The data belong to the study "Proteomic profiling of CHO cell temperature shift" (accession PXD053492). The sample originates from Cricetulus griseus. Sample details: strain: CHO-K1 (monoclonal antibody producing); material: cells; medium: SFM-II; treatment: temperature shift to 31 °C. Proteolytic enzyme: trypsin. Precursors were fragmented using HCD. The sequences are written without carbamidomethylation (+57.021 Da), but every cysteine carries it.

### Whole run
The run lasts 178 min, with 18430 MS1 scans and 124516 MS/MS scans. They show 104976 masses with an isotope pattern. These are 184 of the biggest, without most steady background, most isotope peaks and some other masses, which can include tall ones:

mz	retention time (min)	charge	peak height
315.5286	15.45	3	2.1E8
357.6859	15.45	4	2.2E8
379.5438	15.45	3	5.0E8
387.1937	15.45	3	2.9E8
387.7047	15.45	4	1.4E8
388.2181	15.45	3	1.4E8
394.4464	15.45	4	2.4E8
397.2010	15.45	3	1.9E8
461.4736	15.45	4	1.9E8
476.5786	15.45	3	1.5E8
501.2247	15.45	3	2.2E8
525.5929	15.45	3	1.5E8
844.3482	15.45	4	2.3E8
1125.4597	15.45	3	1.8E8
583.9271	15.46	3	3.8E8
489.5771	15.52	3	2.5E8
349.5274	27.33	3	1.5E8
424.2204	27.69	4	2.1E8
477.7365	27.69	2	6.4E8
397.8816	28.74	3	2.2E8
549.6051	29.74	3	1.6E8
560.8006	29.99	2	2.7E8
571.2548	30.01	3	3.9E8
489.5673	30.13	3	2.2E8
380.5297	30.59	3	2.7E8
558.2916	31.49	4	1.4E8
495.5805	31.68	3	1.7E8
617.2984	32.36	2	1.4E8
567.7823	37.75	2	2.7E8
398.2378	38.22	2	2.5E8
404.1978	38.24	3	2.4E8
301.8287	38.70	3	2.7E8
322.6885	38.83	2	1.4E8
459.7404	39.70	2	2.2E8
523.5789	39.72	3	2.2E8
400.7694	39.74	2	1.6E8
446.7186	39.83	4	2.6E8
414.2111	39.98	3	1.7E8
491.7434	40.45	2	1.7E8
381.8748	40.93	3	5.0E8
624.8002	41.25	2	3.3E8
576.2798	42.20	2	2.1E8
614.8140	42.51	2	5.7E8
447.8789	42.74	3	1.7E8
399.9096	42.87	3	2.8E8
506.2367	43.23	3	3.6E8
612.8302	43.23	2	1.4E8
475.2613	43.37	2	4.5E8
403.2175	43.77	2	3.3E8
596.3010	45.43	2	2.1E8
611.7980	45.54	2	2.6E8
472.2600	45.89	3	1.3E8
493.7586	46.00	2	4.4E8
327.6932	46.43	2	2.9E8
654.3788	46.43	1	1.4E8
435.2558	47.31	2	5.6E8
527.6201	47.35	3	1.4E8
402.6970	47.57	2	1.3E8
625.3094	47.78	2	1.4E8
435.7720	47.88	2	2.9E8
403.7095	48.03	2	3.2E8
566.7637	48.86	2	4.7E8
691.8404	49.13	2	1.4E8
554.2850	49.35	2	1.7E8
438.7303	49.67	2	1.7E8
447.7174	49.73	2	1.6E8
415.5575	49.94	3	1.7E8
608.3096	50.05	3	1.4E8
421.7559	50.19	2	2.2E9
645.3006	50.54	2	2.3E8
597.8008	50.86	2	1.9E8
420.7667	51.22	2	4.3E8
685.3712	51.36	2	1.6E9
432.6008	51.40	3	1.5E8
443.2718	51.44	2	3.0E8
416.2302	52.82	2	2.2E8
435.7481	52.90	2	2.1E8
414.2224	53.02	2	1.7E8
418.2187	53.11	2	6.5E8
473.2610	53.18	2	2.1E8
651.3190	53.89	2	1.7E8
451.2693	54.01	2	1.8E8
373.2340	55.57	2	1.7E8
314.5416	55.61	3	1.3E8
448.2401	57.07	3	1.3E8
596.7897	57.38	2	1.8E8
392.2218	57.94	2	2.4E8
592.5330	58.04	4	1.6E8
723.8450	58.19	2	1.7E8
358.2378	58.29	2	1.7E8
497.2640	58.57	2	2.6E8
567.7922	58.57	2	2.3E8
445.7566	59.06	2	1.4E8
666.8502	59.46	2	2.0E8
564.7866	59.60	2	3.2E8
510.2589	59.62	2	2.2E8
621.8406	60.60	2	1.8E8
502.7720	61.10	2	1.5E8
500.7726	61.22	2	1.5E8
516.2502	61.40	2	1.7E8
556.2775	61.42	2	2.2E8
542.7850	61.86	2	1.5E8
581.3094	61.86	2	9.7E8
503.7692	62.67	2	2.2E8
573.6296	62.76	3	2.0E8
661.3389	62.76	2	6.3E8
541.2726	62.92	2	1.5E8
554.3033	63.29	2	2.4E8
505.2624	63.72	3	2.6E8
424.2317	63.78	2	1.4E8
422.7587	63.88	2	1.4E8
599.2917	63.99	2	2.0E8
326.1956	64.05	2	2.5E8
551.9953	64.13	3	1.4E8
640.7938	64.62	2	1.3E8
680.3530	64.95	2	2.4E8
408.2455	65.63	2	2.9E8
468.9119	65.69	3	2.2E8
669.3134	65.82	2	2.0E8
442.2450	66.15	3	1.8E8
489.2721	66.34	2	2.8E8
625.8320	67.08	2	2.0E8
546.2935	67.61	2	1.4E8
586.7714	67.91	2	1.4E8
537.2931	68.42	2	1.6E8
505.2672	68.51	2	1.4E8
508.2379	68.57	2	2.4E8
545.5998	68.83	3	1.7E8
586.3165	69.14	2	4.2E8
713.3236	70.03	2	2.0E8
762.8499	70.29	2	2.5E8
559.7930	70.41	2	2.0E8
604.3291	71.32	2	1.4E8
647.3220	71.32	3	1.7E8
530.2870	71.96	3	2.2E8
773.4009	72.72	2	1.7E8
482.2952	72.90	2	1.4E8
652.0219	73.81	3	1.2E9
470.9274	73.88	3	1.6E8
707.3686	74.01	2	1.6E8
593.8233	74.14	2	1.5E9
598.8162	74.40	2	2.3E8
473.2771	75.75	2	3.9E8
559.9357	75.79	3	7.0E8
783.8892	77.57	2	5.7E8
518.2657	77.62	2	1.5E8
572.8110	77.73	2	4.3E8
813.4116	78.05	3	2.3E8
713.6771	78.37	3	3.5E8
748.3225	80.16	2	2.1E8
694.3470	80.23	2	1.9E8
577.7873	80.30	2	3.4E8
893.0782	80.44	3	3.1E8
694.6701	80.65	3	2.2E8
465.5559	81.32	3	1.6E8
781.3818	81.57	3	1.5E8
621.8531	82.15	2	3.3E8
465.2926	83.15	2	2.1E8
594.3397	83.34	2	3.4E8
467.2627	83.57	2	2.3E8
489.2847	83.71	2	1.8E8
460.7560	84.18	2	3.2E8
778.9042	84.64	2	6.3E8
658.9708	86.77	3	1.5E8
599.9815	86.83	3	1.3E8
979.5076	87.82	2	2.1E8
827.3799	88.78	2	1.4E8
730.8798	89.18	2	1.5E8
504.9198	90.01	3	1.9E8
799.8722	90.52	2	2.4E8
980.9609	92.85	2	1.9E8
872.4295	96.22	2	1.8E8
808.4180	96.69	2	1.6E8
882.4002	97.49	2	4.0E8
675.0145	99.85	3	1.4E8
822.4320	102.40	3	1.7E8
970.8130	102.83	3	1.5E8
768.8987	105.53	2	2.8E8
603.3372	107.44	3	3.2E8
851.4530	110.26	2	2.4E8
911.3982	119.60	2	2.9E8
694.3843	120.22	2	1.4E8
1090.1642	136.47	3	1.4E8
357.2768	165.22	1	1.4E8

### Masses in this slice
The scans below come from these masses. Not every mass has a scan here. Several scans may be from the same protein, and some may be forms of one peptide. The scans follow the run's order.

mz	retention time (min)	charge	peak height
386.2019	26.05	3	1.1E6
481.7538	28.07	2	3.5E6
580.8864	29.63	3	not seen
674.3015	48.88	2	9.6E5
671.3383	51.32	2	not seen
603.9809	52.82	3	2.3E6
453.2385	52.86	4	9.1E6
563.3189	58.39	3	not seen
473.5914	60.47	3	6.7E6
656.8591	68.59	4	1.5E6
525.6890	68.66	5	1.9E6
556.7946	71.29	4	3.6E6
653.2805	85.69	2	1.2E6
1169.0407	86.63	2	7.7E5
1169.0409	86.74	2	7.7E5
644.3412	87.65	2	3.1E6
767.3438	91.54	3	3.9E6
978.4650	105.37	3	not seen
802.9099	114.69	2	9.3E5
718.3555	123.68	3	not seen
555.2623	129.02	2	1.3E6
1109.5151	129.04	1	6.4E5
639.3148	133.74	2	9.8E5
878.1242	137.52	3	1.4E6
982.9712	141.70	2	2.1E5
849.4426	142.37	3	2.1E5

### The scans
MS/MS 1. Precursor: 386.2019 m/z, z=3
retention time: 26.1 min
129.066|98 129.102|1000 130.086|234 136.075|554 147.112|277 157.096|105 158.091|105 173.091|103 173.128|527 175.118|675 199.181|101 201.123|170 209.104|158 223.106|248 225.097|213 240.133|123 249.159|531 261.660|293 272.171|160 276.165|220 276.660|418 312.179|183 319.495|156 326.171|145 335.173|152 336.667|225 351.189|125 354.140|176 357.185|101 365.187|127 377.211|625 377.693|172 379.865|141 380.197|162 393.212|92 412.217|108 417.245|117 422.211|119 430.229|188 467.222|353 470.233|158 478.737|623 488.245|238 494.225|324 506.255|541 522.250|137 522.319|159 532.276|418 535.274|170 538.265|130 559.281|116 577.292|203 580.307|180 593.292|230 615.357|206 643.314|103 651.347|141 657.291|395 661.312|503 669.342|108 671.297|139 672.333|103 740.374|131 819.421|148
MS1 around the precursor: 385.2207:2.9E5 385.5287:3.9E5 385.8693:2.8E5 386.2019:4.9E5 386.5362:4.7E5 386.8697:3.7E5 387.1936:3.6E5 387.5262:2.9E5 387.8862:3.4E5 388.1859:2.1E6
Fragment matches: 175.12 is y1 +R, 276.17 is y2 +T, 377.21 is y3 +T, 506.26 is y4 +E, 577.29 is y5 +A, 819.42 is y7 +EL, 478.74 is y8^2+ +H, 319.50 is y8^3+, 522.25 is y9^2+ +S, 201.12 is b2 +LS, 467.22 is b4 +HE, 580.31 is b5 +L, 651.35 is b6 +A, 326.17 is b6^2+, 158.09 is y1-NH3, 488.25 is y4-H2O, 559.28 is y5-H2O, 470.23 is y8-NH3^2+, 173.13 is a2, 380.20 is p-H2O^3+, 354.14 is int. SHE
Assignment: LSHELAETTR
Confidence in the match: 99%
Lower-ranked matches: -
From: Protein bicaudal D homolog 2 isoform X2 (Bicd2, A0A9J7FT12)

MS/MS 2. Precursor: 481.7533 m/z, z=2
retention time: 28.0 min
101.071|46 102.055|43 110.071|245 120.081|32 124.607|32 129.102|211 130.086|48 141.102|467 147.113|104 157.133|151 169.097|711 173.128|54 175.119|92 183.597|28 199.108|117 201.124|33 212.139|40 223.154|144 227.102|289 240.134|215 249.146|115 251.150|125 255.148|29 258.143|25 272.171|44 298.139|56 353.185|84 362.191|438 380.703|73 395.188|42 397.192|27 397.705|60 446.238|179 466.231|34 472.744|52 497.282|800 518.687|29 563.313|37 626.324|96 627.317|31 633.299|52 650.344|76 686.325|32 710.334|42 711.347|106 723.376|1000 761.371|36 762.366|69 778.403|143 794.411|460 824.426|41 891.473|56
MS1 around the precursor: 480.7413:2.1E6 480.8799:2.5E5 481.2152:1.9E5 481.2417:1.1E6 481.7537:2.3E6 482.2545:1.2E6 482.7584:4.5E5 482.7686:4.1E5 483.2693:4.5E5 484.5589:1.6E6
Fragment matches: 175.12 is y1 +R, 272.17 is y2 +P, 497.28 is y5 +PGA, 249.15 is y5^2+, 626.32 is y6 +E, 723.38 is y7 +P, 362.19 is y7^2+, 794.41 is y8 +A, 397.71 is y8^2+, 891.47 is y9 +P, 446.24 is y9^2+, 169.10 is b2 +AP, 240.13 is b3 +A, 466.23 is b5 +PE, 255.15 is y2-NH3, 353.19 is y7-H2O^2+, 141.10 is a2, 212.14 is a3, 472.74 is p-H2O^2+, 199.11 is int. PE-CO, 227.10 is int. PE, 298.14 is int. APE, 395.19 is int. PAPE, 102.06 is immonium E
Assignment: APAPEPGAPR
Confidence in the match: 99%
Lower-ranked matches: -
From: Ran-binding protein 3 (Ranbp3, A0A8C2MWX0)

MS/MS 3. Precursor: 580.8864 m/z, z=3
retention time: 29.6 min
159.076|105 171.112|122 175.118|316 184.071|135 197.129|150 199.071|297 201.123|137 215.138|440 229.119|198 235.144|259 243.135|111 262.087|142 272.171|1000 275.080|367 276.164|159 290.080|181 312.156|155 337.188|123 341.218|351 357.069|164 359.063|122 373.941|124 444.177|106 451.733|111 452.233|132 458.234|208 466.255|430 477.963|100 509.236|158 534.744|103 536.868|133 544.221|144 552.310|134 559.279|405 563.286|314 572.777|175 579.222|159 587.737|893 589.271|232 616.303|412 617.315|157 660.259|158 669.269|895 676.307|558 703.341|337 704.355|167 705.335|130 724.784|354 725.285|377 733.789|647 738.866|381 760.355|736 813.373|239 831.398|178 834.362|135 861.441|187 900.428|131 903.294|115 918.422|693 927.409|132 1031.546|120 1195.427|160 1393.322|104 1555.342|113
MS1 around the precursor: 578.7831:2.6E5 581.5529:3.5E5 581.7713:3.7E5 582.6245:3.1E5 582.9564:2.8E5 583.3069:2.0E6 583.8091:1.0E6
Fragment matches: 175.12 is y1 +R, 272.17 is y2 +P, 458.23 is y4 +GE, 589.27 is y5 +M, 676.31 is y6 +S, 813.37 is y7 +H, 927.41 is y8 +N, 544.22 is y9^2+ +C, 587.74 is y10^2+ +S, 669.27 is y11^2+ +Y, 733.79 is y12^2+ +E, 275.08 is b3 +GGC, 579.22 is y10-NH3^2+, 660.26 is y11-H2O^2+, 724.78 is y12-H2O^2+, 725.29 is y12-NH3^2+
Assignment: GGCEYSCNHSMGEPR
Confidence in the match: 99%
Lower-ranked matches: -
From: Thrombomodulin (Thbd, A0A8C2LUW1)

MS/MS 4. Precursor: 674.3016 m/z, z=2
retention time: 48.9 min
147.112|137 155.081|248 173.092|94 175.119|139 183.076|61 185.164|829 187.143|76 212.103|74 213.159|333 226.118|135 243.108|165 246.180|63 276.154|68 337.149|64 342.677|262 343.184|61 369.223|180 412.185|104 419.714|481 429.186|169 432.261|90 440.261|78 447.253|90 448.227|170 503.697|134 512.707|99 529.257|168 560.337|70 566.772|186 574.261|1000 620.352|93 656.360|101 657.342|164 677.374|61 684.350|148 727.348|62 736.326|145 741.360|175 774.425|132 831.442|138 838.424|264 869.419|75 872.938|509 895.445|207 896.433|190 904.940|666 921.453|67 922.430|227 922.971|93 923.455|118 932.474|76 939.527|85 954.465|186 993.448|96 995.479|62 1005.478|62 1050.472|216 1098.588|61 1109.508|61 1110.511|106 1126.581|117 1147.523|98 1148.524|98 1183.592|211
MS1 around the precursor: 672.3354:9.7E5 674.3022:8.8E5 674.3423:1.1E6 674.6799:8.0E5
Fragment matches: 147.11 is y1 +K, 276.15 is y2 +E, 736.33 is y6, 993.45 is y8 +AW, 1050.47 is y9 +G, 1147.52 is y10 +P, 574.26 is y10^2+, 183.08 is b2-H2O, 337.15 is b4-H2O, 173.09 is a2, 1148.52 is y10 iso1
Assignment: EAPGAWNCSVEK
Confidence in the match: 99%
Lower-ranked matches: -
From: Thrombomodulin (Thbd, A0A8C2LUW1)
Apparently also in the isolation window: IVAERPGTNSTGPGPM[Oxidation]APPR/3 at m/z 674.34, with 175.12 is y1, 213.16 is b2, 369.22 is y3, 440.26 is y4, 684.35 is y6, 838.42 is y8, 895.45 is y9, 1126.58 is b11

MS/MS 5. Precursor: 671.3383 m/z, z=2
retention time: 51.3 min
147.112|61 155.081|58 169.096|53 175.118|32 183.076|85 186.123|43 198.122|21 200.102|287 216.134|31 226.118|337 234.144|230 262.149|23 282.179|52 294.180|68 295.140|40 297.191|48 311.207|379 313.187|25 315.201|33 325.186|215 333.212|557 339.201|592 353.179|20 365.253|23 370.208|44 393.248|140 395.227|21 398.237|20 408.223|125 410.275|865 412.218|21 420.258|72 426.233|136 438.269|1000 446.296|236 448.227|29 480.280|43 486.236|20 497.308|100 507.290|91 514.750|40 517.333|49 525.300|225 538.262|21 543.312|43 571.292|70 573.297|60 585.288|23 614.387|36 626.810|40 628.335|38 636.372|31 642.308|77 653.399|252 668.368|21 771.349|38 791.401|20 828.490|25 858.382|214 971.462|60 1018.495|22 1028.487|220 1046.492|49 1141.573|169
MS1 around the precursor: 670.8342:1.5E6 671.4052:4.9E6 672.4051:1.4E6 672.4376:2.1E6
Fragment matches: 175.12 is y1 +R, 262.15 is y2 +S, 448.23 is y3 +W, 585.29 is y4 +H, 642.31 is y5 +G, 771.35 is y6 +E, 858.38 is y7 +S, 971.46 is y8 +I, 486.24 is y8^2+, 1028.49 is y9 +G, 514.75 is y9^2+, 1141.57 is y10 +L, 571.29 is y10^2+, 200.10 is b2 +AQ, 313.19 is b3 +L, 370.21 is b4 +G, 626.81 is y11-NH3^2+, 183.08 is b2-NH3, 353.18 is b4-NH3
Assignment: AQLGISEGHWSR isolated at M+1
Confidence in the match: 99%
Lower-ranked matches: -
From: Thrombomodulin (Thbd, A0A8C2LUW1)

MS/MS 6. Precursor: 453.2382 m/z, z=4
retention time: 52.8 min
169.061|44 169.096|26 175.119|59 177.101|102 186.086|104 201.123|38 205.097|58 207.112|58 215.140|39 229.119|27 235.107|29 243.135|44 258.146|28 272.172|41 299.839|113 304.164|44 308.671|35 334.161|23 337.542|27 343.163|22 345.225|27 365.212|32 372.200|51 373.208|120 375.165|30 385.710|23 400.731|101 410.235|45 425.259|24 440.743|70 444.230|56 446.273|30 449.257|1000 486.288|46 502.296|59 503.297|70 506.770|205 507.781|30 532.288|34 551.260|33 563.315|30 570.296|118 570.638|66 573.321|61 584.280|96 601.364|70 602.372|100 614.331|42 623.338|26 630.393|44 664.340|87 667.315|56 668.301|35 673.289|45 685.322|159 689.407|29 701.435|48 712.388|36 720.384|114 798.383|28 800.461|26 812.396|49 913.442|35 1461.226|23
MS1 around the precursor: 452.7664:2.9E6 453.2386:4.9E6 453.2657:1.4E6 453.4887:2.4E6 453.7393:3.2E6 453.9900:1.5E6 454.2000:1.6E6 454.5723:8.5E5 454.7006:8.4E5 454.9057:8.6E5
Fragment matches: 175.12 is y1 +R, 308.67 is y5^2+, 365.21 is y6^2+ +L, 800.46 is y7 +A, 400.73 is y7^2+, 449.26 is y8^2+ +P, 299.84 is y8^3+, 506.77 is y9^2+ +D, 563.32 is y10^2+ +L, 532.29 is y14^3+, 570.30 is y15^3+ +N, 372.20 is b3 +TNR, 584.28 is b5 +PD, 685.32 is b6 +T, 343.16 is b6^2+, 913.44 is b8 +LD, 712.39 is y6-NH3, 440.74 is y8-NH3^2+, 667.32 is b6-H2O, 668.30 is b6-NH3, 334.16 is b6-H2O^2+, 169.10 is int. PA, 201.12 is int. LD-CO, 215.14 is int. TL, 229.12 is int. LD
Assignment: TNRPDTLDPALMRPGR
Confidence in the match: 99%
Lower-ranked matches: -
From: 26S proteasome regulatory subunit 7 (Psmc2, A0A8C2MQN7)

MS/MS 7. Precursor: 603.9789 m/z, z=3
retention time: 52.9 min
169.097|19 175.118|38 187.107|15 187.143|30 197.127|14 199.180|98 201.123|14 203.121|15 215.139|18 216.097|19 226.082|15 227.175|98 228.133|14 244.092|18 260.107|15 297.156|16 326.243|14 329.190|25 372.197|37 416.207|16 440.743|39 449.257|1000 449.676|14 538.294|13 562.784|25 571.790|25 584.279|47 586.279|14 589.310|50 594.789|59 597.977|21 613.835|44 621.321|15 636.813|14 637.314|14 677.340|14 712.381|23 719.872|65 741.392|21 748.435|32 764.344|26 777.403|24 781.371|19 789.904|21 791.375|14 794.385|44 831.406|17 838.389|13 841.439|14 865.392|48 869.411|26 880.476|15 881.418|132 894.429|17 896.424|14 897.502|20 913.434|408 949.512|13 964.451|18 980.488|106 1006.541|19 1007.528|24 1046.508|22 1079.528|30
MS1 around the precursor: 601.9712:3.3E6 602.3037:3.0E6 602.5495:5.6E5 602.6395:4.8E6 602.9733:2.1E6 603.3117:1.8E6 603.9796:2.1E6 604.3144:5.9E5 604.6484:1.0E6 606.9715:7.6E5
The same neutral mass as scan 6, in a different charge state and at about the same time. Recurring here: that scan's b3, b5, b8, y1 and y8^2+.
Fragment matches: 175.12 is y1 +R, 329.19 is y3 +PG, 897.50 is y8, 449.26 is y8^2+, 613.84 is y11^2+ +TLD, 719.87 is y13^2+ +PD, 216.10 is b2 +TN, 372.20 is b3 +R, 584.28 is b5 +PD, 913.43 is b8 +TLD, 789.90 is b14^2+, 712.38 is y6-NH3, 880.48 is y8-NH3, 440.74 is y8-NH3^2+, 781.37 is b7-NH3, 597.98 is p-H2O^3+, 169.10 is int. PA, 187.14 is int. TL-CO, 197.13 is int. TL-H2O, 215.14 is int. TL
Assignment: TNRPDTLDPALMRPGR
Confidence in the match: 90%
Lower-ranked matches: -
From: 26S proteasome regulatory subunit 7 (Psmc2, A0A8C2MQN7)

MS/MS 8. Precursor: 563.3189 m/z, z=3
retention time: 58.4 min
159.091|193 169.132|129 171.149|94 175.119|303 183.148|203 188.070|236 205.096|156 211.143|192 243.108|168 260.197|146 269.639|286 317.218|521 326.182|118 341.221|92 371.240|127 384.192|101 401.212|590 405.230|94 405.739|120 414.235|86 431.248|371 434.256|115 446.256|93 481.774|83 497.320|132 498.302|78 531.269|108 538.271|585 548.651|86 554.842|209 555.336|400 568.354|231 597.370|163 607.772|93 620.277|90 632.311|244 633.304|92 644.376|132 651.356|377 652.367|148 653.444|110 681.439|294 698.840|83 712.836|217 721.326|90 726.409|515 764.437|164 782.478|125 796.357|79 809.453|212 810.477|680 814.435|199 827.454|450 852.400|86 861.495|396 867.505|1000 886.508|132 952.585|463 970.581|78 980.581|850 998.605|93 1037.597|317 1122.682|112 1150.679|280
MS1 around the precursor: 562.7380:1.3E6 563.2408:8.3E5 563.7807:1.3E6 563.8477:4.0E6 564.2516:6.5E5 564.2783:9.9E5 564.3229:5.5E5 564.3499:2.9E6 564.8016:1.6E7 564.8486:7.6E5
Fragment matches: 175.12 is y1 +R, 401.21 is y3 +PE, 538.27 is y4 +H, 269.64 is y4^2+, 651.36 is y5 +L, 326.18 is y5^2+, 764.44 is y6 +L, 861.50 is y7 +P, 431.25 is y7^2+, 481.77 is y8^2+ +T, 498.30 is b4, 597.37 is b5 +V, 726.41 is b6 +E, 827.45 is b7 +T, 414.24 is b7^2+, 1037.60 is b9 +PL, 1150.68 is b10 +L, 644.38 is b11^2+ +H, 384.19 is y3-NH3, 809.45 is b7-H2O, 405.23 is b7-H2O^2+, 371.24 is a3, 1122.68 is a10
Assignment: LREVVETPLLHPER
Confidence in the match: 99%
Lower-ranked matches: -
From: 26S proteasome regulatory subunit 7 (Psmc2, A0A8C2MQN7)
Apparently also in the isolation window: RVLQALEGLK/2 at m/z 563.85, with 260.20 is y2, 317.22 is y3, 446.26 is y4, 497.32 is b4, 568.35 is b5, 681.44 is b6, 810.48 is b7, 867.51 is b8, 980.58 is b9

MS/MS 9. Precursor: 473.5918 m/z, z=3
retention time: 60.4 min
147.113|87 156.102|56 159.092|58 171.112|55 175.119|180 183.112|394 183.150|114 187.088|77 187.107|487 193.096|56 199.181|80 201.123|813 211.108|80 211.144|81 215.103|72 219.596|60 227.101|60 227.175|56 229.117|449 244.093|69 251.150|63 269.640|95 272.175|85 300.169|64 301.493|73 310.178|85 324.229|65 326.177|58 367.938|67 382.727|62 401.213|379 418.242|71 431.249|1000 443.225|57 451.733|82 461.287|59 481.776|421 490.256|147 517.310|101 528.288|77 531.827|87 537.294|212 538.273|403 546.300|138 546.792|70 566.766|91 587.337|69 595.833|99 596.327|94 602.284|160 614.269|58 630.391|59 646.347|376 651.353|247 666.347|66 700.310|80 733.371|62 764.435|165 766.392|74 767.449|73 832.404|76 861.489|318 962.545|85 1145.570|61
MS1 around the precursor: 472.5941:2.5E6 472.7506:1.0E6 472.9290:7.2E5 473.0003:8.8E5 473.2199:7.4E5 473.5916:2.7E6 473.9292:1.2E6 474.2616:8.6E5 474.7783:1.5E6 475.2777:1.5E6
Compared with scan 8, the neutral mass is about 269.18 Da lighter. Shared peaks include that scan's y4, y4^2+, y5, y5^2+, y6, y7, y7^2+ and y8^2+. Shifted by that mass: that scan's b4 to 229.12 (b2 here).
Fragment matches: 175.12 is y1 +R, 401.21 is y3 +PE, 538.27 is y4 +H, 269.64 is y4^2+, 651.35 is y5 +L, 326.18 is y5^2+, 764.44 is y6 +L, 382.73 is y6^2+, 861.49 is y7 +P, 431.25 is y7^2+, 962.55 is y8 +T, 481.78 is y8^2+, 546.30 is y9^2+ +E, 595.83 is y10^2+ +V, 229.12 is b2 +EV, 537.29 is y9-H2O^2+, 211.11 is b2-H2O, 310.18 is b3-H2O, 201.12 is a2, 183.15 is int. PL-CO, 199.18 is int. LL-CO, 211.14 is int. PL, 227.10 is int. PE, 227.18 is int. LL, 251.15 is int. LH, 324.23 is int. PLL, 461.29 is int. PLLH
Assignment: EVVETPLLHPER
Confidence in the match: 99%
Lower-ranked matches: -
From: 26S proteasome regulatory subunit 7 (Psmc2, A0A8C2MQN7)

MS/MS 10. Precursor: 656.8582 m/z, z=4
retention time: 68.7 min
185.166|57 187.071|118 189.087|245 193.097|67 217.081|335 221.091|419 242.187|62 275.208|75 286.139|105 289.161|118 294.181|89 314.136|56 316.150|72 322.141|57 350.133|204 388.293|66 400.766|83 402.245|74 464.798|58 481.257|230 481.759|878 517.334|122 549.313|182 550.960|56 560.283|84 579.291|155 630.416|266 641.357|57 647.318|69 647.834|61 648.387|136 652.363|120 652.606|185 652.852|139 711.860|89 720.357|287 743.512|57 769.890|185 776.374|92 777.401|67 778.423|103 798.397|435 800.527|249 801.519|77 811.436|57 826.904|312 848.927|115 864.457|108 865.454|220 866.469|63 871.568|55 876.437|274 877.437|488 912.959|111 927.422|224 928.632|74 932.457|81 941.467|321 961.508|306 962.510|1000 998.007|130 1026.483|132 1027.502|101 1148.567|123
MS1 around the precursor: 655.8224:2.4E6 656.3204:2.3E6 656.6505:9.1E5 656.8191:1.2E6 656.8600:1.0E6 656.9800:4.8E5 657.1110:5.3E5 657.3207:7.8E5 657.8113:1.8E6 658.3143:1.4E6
Fragment matches: 275.21 is y2 +KK, 388.29 is y3 +I, 517.33 is y4 +E, 630.42 is y5 +L, 743.51 is y6 +L, 800.53 is y7 +G, 400.77 is y7^2+, 871.57 is y8 +A, 464.80 is y9^2+ +G, 811.44 is b7, 720.36 is b12^2+, 769.89 is b13^2+ +V, 798.40 is b14^2+ +G, 848.93 is b15^2+ +T, 877.44 is b16^2+ +G, 912.96 is b17^2+ +A, 941.47 is b18^2+ +G, 998.01 is b19^2+ +L, 711.86 is b12-NH3^2+, 932.46 is b18-H2O^2+, 185.17 is a2, 652.36 is p-H2O^4+, 652.61 is p-NH3^4+, 652.85 is p-NH3^4+ iso1
Assignment: IVSRPEELREDDVGTGAGLLEIKK
Confidence in the match: 99%
Lower-ranked matches: -
From: T-complex protein 1 subunit gamma (Cct3, G3HG83)
Apparently also in the isolation window: YGEPSEVFINR/2 at m/z 655.82, with 221.09 is b2, 289.16 is y2, 350.13 is b3, 402.25 is y3, 549.31 is y4, 648.39 is y5, 864.46 is y7, 961.51 is y8

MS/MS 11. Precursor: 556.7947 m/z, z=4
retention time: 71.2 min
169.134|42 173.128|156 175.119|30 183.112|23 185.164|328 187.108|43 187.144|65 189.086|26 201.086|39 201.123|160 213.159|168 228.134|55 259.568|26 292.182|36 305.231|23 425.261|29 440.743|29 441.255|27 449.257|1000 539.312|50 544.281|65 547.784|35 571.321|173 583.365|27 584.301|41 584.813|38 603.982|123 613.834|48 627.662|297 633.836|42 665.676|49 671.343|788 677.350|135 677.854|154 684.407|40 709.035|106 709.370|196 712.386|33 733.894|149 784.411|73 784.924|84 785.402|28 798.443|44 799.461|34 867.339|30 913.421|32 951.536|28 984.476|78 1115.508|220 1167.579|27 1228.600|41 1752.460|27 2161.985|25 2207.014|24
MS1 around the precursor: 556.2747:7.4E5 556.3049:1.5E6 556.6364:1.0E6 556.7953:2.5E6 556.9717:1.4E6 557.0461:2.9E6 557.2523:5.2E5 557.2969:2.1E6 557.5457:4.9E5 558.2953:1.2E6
Relative to scan 7, the neutral mass is about 414.23 Da heavier. The peaks in common include scan 7's y1, y8^2+ and y11^2+.
Fragment matches: 175.12 is y1 +R, 449.26 is y8^2+, 613.83 is y11^2+ +TLD, 671.34 is y12^2+ +D, 603.98 is y16^3+, 627.66 is y17^3+ +A, 709.04 is y19^3+ +LM, 213.16 is b2 +VL, 712.39 is y6-NH3, 440.74 is y8-NH3^2+, 185.16 is a2, 709.37 is y19^3+ iso1
Assignment: VLMATNRPDTLDPALMRPGR
Confidence in the match: 90%
Lower-ranked matches: -
From: 26S proteasome regulatory subunit 7 (Psmc2, A0A8C2MQN7)

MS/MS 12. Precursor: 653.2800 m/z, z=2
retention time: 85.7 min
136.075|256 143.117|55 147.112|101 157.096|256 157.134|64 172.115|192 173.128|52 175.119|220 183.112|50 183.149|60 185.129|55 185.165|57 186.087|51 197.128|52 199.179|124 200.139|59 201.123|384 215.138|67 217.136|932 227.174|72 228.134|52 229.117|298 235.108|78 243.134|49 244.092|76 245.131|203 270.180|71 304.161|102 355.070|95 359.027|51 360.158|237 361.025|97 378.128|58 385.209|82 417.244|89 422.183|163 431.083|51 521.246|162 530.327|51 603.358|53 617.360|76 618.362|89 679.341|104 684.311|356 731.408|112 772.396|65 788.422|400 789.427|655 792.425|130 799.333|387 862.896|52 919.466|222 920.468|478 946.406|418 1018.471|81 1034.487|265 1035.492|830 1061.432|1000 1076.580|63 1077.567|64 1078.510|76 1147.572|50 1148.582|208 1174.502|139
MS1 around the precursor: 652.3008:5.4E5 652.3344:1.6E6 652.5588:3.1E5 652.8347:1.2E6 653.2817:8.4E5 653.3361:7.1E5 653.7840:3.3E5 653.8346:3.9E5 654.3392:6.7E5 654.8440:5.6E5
Fragment matches: 175.12 is y1 +R, 422.18 is y3 +CS, 521.25 is y4 +V, 684.31 is y5 +Y, 799.33 is y6 +D, 946.41 is y7 +F, 1061.43 is y8 +D, 245.13 is b2 +ML, 360.16 is b3 +D, 217.14 is a2, 378.13 is int. DFD, 136.08 is immonium Y
Assignment: MLDFDYVCSR
Confidence in the match: 99%
Lower-ranked matches: -
From: ATP-citrate synthase (Acly, A0A9J7GE25)

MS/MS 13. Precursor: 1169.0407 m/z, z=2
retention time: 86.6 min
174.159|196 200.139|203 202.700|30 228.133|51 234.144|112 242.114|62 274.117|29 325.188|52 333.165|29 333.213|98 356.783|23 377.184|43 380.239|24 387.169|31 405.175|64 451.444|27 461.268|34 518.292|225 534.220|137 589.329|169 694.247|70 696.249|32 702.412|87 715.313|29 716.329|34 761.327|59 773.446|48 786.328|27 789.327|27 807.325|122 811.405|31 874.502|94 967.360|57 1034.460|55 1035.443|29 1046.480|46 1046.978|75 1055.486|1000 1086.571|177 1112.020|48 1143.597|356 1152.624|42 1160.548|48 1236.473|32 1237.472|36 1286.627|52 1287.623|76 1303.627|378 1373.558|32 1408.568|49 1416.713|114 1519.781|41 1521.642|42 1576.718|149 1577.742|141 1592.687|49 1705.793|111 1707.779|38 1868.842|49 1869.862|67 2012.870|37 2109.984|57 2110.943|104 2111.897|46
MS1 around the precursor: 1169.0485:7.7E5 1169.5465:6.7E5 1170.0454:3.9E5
Fragment matches: 234.14 is y2 +SK, 333.21 is y3 +V, 461.27 is y4 +Q, 518.29 is y5 +G, 589.33 is y6 +A, 702.41 is y7 +L, 773.45 is y8 +A, 874.50 is y9 +T, 1086.57 is y11 +PD, 1143.60 is y12 +G, 1303.63 is y13 +C, 1416.71 is y14 +I, 1705.79 is y16 +EC, 1868.84 is y17 +Y, 1055.49 is y20^2+ +PGS, 1112.02 is y21^2+ +L, 228.13 is b2 +NL, 325.19 is b3 +P, 1034.46 is b9, 1046.48 is y20-H2O^2+, 1046.98 is y20-NH3^2+, 200.14 is a2, 242.11 is int. PGS, 405.18 is int. PGSY, 534.22 is int. PGSYE, 694.25 is int. PGSYEC
Assignment: NLPGSYECICGPDTALAGQVSK
Confidence in the match: 99%
Lower-ranked matches: -
From: Thrombomodulin (Thbd, A0A8C2LUW1)

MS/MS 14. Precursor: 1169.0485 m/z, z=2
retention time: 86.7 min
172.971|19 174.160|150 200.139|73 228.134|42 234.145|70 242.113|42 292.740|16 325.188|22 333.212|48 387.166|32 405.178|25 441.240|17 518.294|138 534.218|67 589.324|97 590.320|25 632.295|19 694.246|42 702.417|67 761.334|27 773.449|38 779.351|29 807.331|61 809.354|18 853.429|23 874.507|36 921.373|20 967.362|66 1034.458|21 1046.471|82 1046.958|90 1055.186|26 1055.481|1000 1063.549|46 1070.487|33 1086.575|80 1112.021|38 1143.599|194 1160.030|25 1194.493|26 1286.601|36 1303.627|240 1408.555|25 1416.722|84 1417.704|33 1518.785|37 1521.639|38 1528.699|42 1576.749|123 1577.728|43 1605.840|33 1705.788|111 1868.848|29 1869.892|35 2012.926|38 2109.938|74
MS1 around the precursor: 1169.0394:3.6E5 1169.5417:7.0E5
Same precursor as scan 13 and at about the same time. Recurring here: that scan's y11, y12, y13, y14, y16, y17, y20^2+ and y21^2+.
Fragment matches: 234.15 is y2 +SK, 333.21 is y3 +V, 518.29 is y5 +GQ, 589.32 is y6 +A, 702.42 is y7 +L, 773.45 is y8 +A, 874.51 is y9 +T, 1086.58 is y11 +PD, 1143.60 is y12 +G, 1303.63 is y13 +C, 1416.72 is y14 +I, 1576.75 is y15 +C, 1705.79 is y16 +E, 1868.85 is y17 +Y, 2012.93 is y19 +GS, 2109.94 is y20 +P, 1055.48 is y20^2+, 1112.02 is y21^2+ +L, 228.13 is b2 +NL, 325.19 is b3 +P, 632.30 is b6 +GSY, 761.33 is b7 +E, 921.37 is b8 +C, 1034.46 is b9 +I, 1194.49 is b10 +C, 1286.60 is y13-NH3, 1046.47 is y20-H2O^2+, 1046.96 is y20-NH3^2+, 200.14 is a2, 1160.03 is p-H2O^2+, 242.11 is int. PGS, 405.18 is int. PGSY, 534.22 is int. PGSYE, 694.25 is int. PGSYEC
Assignment: NLPGSYECICGPDTALAGQVSK
Confidence in the match: 90%
Lower-ranked matches: -
From: Thrombomodulin (Thbd, A0A8C2LUW1)

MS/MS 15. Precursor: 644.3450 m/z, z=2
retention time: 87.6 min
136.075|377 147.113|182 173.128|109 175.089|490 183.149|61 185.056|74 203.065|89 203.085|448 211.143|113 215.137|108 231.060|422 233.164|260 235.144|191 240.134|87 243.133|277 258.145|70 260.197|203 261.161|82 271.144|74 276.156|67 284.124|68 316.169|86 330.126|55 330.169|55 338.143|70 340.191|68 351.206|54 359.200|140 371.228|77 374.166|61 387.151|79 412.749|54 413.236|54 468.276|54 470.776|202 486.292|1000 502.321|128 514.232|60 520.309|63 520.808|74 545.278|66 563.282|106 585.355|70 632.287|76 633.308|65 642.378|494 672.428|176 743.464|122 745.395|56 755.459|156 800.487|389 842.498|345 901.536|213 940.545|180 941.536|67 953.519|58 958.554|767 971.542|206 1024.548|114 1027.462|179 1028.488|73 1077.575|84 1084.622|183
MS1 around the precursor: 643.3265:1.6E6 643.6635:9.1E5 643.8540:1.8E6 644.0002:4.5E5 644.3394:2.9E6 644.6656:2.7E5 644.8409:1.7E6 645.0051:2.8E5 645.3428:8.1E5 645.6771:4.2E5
Fragment matches: 147.11 is y1 +K, 260.20 is y2 +I, 502.32 is y4 +LE, 672.43 is y6 +GL, 743.46 is y7 +A, 800.49 is y8 +G, 901.54 is y9 +T, 958.55 is y10 +G, 231.06 is b2 +DD, 330.13 is b3 +V, 387.15 is b4 +G, 1028.49 is b11, 371.23 is y3-H2O, 940.55 is y10-H2O, 941.54 is y10-NH3, 470.78 is y10-H2O^2+, 520.31 is y11-H2O^2+, 203.07 is a2, 240.13 is int. VGT-H2O, 258.15 is int. VGT, 413.24 is int. GLLE, 520.81 is y11-H2O^2+ iso1
Assignment: DDVGTGAGLLEIK
Confidence in the match: 99%
Lower-ranked matches: -
From: T-complex protein 1 subunit gamma (Cct3, G3HG83)

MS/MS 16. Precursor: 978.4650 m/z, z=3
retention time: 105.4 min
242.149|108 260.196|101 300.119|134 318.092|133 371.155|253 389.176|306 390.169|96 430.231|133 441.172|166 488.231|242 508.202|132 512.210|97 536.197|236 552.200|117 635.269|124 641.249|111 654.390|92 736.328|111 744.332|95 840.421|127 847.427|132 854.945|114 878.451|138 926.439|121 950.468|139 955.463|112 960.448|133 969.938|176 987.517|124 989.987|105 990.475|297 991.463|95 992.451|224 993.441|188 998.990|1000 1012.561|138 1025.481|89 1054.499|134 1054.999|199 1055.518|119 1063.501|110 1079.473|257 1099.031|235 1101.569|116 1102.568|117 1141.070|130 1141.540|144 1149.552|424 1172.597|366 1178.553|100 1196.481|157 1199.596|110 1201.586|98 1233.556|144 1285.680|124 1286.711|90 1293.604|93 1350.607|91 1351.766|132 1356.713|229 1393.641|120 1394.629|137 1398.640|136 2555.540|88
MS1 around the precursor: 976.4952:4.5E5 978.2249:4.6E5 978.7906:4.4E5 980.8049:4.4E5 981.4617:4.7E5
Fragment matches: 260.20 is y2 +LK, 654.39 is y6, 987.52 is y9 +GFE, 1101.57 is y10 +N, 1172.60 is y11 +A, 1285.68 is y12 +L, 1356.71 is y13 +A, 950.47 is y18^2+, 998.99 is y19^2+ +P, 1063.50 is y20^2+ +E, 1099.03 is y21^2+ +A, 1149.55 is y22^2+ +T, 536.20 is b5, 635.27 is b6 +V, 736.33 is b7 +T, 1393.64 is b27^2+, 989.99 is y19-H2O^2+, 990.48 is y19-NH3^2+, 1054.50 is y20-H2O^2+, 1055.00 is y20-NH3^2+, 508.20 is a5, 318.09 is int. SDD, 441.17 is int. PNND, 512.21 is int. PNNDA, 641.25 is int. PNNDAE, 1102.57 is y10 iso1
Assignment: FSDDAVTAEPNNDAEALANGFEHSGLLK isolated at M+1
Confidence in the match: 90%
Lower-ranked matches: -
From: Protein bicaudal D homolog 2 isoform X2 (Bicd2, A0A9J7FT12)

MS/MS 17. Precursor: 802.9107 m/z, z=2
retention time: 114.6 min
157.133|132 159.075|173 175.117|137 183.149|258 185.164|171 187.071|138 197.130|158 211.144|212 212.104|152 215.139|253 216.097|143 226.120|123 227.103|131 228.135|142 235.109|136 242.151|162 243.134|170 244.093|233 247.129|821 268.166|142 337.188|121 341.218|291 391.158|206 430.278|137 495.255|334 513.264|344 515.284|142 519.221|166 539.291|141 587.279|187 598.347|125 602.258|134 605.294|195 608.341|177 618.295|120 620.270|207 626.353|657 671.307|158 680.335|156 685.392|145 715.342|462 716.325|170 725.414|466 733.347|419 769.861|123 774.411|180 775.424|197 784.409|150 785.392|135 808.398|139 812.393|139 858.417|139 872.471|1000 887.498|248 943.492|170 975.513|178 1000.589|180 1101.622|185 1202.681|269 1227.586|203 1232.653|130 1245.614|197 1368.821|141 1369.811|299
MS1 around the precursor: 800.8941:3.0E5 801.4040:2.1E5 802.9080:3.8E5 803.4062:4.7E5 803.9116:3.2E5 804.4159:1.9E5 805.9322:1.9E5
Fragment matches: 247.13 is y2 +VE, 775.42 is y8, 872.47 is y9 +P, 244.09 is b3 +GAD, 391.16 is b4 +F, 519.22 is b5 +Q, 620.27 is b6 +T, 733.35 is b7 +L, 943.49 is b9 +PI, 1245.61 is b13, 602.26 is b6-H2O, 715.34 is b7-H2O, 716.33 is b7-NH3, 812.39 is b8-H2O, 216.10 is a3, 268.17 is int. PIG, 513.26 is int. PIGSSA
Assignment: GADFQTLPIGSSAIVE
Confidence in the match: 99%
Lower-ranked matches: -
From: Thrombomodulin (Thbd, A0A8C2LUW1)

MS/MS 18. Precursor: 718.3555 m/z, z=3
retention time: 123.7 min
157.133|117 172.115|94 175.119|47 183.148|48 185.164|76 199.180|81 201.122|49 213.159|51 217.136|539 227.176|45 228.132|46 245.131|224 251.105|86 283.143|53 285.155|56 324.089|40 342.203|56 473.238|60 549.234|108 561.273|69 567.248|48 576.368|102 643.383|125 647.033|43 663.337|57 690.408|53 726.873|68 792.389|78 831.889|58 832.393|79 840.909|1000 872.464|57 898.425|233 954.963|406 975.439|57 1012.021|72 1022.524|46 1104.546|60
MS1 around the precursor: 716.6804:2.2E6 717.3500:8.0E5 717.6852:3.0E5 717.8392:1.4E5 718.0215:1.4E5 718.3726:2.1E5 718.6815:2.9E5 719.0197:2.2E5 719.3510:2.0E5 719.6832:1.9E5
Fragment matches: nothing assigned
Assignment: no peptide assigned

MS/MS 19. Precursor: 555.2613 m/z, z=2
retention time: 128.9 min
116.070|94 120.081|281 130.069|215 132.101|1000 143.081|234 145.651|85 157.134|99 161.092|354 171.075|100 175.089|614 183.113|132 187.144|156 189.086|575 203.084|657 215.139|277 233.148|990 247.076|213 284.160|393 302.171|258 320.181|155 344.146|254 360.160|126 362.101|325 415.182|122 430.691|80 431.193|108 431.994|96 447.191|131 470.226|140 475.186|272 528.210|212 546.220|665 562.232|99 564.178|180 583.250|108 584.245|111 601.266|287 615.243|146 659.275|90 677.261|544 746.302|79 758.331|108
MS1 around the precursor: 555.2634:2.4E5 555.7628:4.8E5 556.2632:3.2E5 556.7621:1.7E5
Fragment matches: 132.10 is y1 +L, 233.15 is y2 +T, 320.18 is y3 +S, 203.08 is b2 +MA, 431.19 is b4 +LD, 546.22 is b5 +D, 677.26 is b6 +M, 215.14 is y2-H2O, 302.17 is y3-H2O, 528.21 is b5-H2O, 175.09 is a2, 161.09 is int. ST-CO, 171.08 is int. ST-H2O, 189.09 is int. ST, 247.08 is int. DM, 344.15 is int. LDD, 360.16 is int. DMI, 362.10 is int. DDM, 415.18 is int. ALDD, 447.19 is int. DMIS, 475.19 is int. LDDM
Assignment: MALDDMISTL
Confidence in the match: 99%
Lower-ranked matches: -
From: T-complex protein 1 subunit gamma (Cct3, G3HG83)

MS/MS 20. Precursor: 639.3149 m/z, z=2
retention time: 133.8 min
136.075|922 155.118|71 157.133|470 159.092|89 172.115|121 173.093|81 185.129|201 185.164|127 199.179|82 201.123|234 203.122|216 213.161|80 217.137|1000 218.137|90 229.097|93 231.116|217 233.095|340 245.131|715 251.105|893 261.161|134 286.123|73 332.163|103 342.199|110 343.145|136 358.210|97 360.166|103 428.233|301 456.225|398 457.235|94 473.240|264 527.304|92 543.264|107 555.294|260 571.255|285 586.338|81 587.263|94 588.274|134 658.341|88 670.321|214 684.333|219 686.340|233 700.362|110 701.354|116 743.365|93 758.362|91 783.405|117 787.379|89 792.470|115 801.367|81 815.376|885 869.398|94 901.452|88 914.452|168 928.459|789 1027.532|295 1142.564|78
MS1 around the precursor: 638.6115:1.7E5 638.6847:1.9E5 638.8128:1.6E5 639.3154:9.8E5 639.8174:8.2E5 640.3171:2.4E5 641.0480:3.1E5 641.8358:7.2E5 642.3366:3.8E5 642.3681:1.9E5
Fragment matches: 251.11 is y2 +MT, 245.13 is b2 +ML, 358.21 is b3 +L, 473.24 is b4 +D, 758.36 is b7 +PMG, 815.38 is b8 +G, 928.46 is b9 +I, 1027.53 is b10 +V, 233.10 is y2-H2O, 332.16 is y3-H2O, 787.38 is y8-H2O, 217.14 is a2, 185.16 is int. IV-CO, 203.12 is int. VM-CO, 213.16 is int. IV, 231.12 is int. VM, 286.12 is int. PMG, 342.20 is int. LLD, 343.15 is int. PMGG, 456.23 is int. PMGGI, 555.29 is int. PMGGIV
Assignment: MLLDPMGGIVMT
Confidence in the match: 99%
Lower-ranked matches: -
From: T-complex protein 1 subunit gamma (Cct3, G3HG83)

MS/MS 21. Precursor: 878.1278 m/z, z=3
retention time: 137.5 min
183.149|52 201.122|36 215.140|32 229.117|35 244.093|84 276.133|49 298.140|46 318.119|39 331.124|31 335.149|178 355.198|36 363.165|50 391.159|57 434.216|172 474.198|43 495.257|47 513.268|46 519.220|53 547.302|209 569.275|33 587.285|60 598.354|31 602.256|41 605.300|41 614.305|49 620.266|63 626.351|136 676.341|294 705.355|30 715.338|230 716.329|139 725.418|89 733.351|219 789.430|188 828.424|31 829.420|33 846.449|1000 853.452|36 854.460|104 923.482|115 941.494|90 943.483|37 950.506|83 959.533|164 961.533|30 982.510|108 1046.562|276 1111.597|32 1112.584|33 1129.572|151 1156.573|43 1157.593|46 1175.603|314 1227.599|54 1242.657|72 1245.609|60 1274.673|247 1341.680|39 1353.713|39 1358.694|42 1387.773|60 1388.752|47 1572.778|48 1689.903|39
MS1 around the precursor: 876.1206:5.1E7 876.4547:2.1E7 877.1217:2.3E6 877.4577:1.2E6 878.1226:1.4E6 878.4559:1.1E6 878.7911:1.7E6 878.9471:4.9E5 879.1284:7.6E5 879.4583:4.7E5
Against scan 17, the neutral mass is about 1027.55 Da heavier. The peaks in common include scan 17's b3, b4, b5, b6, b7, b9 and b13. Shifted by that mass: that scan's y2 to 1274.67 (y11 here).
Fragment matches: 335.15 is y2 +CR, 434.22 is y3 +V, 547.30 is y4 +L, 676.34 is y5 +E, 789.43 is y6 +L, 846.45 is y7 +G, 959.53 is y8 +L, 1046.56 is y9 +S, 1175.60 is y10 +E, 1274.67 is y11 +V, 1387.77 is y12 +I, 950.51 is y18^2+, 244.09 is b3 +GAD, 391.16 is b4 +F, 519.22 is b5 +Q, 620.27 is b6 +T, 733.35 is b7 +L, 943.48 is b9 +PI, 1245.61 is b13, 1358.69 is b14 +I, 318.12 is y2-NH3, 829.42 is y7-NH3, 1157.59 is y10-H2O, 602.26 is b6-H2O, 715.34 is b7-H2O, 716.33 is b7-NH3, 1156.57 is b12-H2O, 1227.60 is b13-H2O, 1341.68 is b14-NH3, 363.17 is a4, 705.36 is a7, 201.12 is int. SL, 215.14 is int. TL, 229.12 is int. VE, 276.13 is int. FQ, 355.20 is int. PIGS, 513.27 is int. PIGSSA
Assignment: GADFQTLPIGSSAIVESLGLELVCR
Confidence in the match: 99%
Lower-ranked matches: -
From: Thrombomodulin (Thbd, A0A8C2LUW1)

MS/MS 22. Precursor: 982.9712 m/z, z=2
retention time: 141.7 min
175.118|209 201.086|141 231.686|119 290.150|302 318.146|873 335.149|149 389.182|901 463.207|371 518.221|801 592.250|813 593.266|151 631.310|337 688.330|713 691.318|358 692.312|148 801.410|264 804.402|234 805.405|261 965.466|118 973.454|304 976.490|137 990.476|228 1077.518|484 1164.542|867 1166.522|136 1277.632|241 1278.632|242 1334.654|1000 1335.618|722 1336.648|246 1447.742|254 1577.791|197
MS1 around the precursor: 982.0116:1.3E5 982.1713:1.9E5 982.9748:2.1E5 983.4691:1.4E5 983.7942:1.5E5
Fragment matches: 175.12 is y1 +R, 335.15 is y2 +C, 463.21 is y3 +Q, 592.25 is y4 +E, 691.32 is y5 +V, 804.40 is y6 +L, 990.48 is y7 +W, 1077.52 is y8 +S, 1164.54 is y9 +S, 1277.63 is y10 +L, 1334.65 is y11 +G, 1447.74 is y12 +L, 318.15 is b3 +[Acetyl]-AGF, 389.18 is b4 +A, 518.22 is b5 +E, 631.31 is b6 +L, 688.33 is b7 +G, 801.41 is b8 +L, 973.45 is y7-NH3, 290.15 is a3, 201.09 is int. AE, 1278.63 is y10 iso1
Assignment: [Acetyl]-AGFAELGLSSWLVEQCR
Confidence in the match: 99%
Lower-ranked matches: -
From: Probable ATP-dependent RNA helicase DDX49 (Ddx49, G3H484)

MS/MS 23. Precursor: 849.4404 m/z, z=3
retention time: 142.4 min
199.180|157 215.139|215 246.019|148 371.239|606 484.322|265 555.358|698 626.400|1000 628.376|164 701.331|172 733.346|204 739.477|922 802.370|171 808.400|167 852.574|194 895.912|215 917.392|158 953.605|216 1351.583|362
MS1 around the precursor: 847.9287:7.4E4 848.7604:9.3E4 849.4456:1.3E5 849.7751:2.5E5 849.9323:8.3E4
Fragment matches: 371.24 is y3 +PVR, 484.32 is y4 +I, 555.36 is y5 +A, 626.40 is y6 +A, 739.48 is y7 +L, 852.57 is y8 +I, 953.61 is y9 +T, 701.33 is b6, 802.37 is b7 +T, 917.39 is b8 +D, 1351.58 is b12, 199.18 is a2, 215.14 is int. TI
Assignment: LLEQGCTDFTADLETILAAIPVR
Confidence in the match: 99%
Lower-ranked matches: -
From: Probable ATP-dependent RNA helicase DDX49 (Ddx49, G3H484)

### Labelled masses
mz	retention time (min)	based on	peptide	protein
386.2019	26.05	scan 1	LSHELAETTR	Bicd2
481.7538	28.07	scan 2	APAPEPGAPR	Ranbp3
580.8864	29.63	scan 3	GGCEYSCNHSMGEPR	Thbd
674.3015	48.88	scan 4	EAPGAWNCSVEK	Thbd
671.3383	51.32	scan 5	AQLGISEGHWSR isolated at M+1	Thbd
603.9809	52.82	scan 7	TNRPDTLDPALMRPGR	Psmc2
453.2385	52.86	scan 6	TNRPDTLDPALMRPGR	Psmc2
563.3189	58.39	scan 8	LREVVETPLLHPER	Psmc2
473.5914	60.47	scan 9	EVVETPLLHPER	Psmc2
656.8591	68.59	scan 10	IVSRPEELREDDVGTGAGLLEIKK	Cct3
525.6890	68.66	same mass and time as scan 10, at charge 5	IVSRPEELREDDVGTGAGLLEIKK	Cct3
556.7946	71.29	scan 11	VLMATNRPDTLDPALMRPGR	Psmc2
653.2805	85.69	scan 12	MLDFDYVCSR	Acly
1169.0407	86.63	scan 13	NLPGSYECICGPDTALAGQVSK	Thbd
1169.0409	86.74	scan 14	NLPGSYECICGPDTALAGQVSK	Thbd
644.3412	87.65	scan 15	DDVGTGAGLLEIK	Cct3
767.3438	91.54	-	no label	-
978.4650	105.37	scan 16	FSDDAVTAEPNNDAEALANGFEHSGLLK isolated at M+1	Bicd2
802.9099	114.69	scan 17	GADFQTLPIGSSAIVE	Thbd
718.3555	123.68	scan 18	no label	-
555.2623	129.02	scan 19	MALDDMISTL	Cct3
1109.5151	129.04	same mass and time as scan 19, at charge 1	MALDDMISTL	Cct3
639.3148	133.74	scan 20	MLLDPMGGIVMT	Cct3
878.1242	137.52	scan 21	GADFQTLPIGSSAIVESLGLELVCR	Thbd
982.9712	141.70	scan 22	[Acetyl]-AGFAELGLSSWLVEQCR	Ddx49
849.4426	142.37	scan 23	LLEQGCTDFTADLETILAAIPVR	Ddx49

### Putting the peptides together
- Scans 1 and 16: 2 peptides of Protein bicaudal D homolog 2 isoform X2 (Bicd2, A0A9J7FT12). These scans cover residues 29-38 and 285-312 of its 851 residues.
- Scans 3, 4, 5, 13, 14, 17 and 21: 6 peptides of Thrombomodulin (Thbd, A0A8C2LUW1). These scans cover residues 201-264 and 457-478 of its 577 residues.
- Scans 6, 7, 8, 9 and 11: 4 peptides of 26S proteasome regulatory subunit 7 (Psmc2, A0A8C2MQN7). These scans cover residues 187-200 and 317-336 of its 433 residues.
- Scans 10, 15, 19 and 20: 4 peptides of T-complex protein 1 subunit gamma (Cct3, G3HG83). These scans cover residues 49-60, 128-137 and 331-354 of its 545 residues.
- Scans 22 and 23: 2 peptides of Probable ATP-dependent RNA helicase DDX49 (Ddx49, G3H484). These scans cover residues 2-18 and 157-179 of its 480 residues.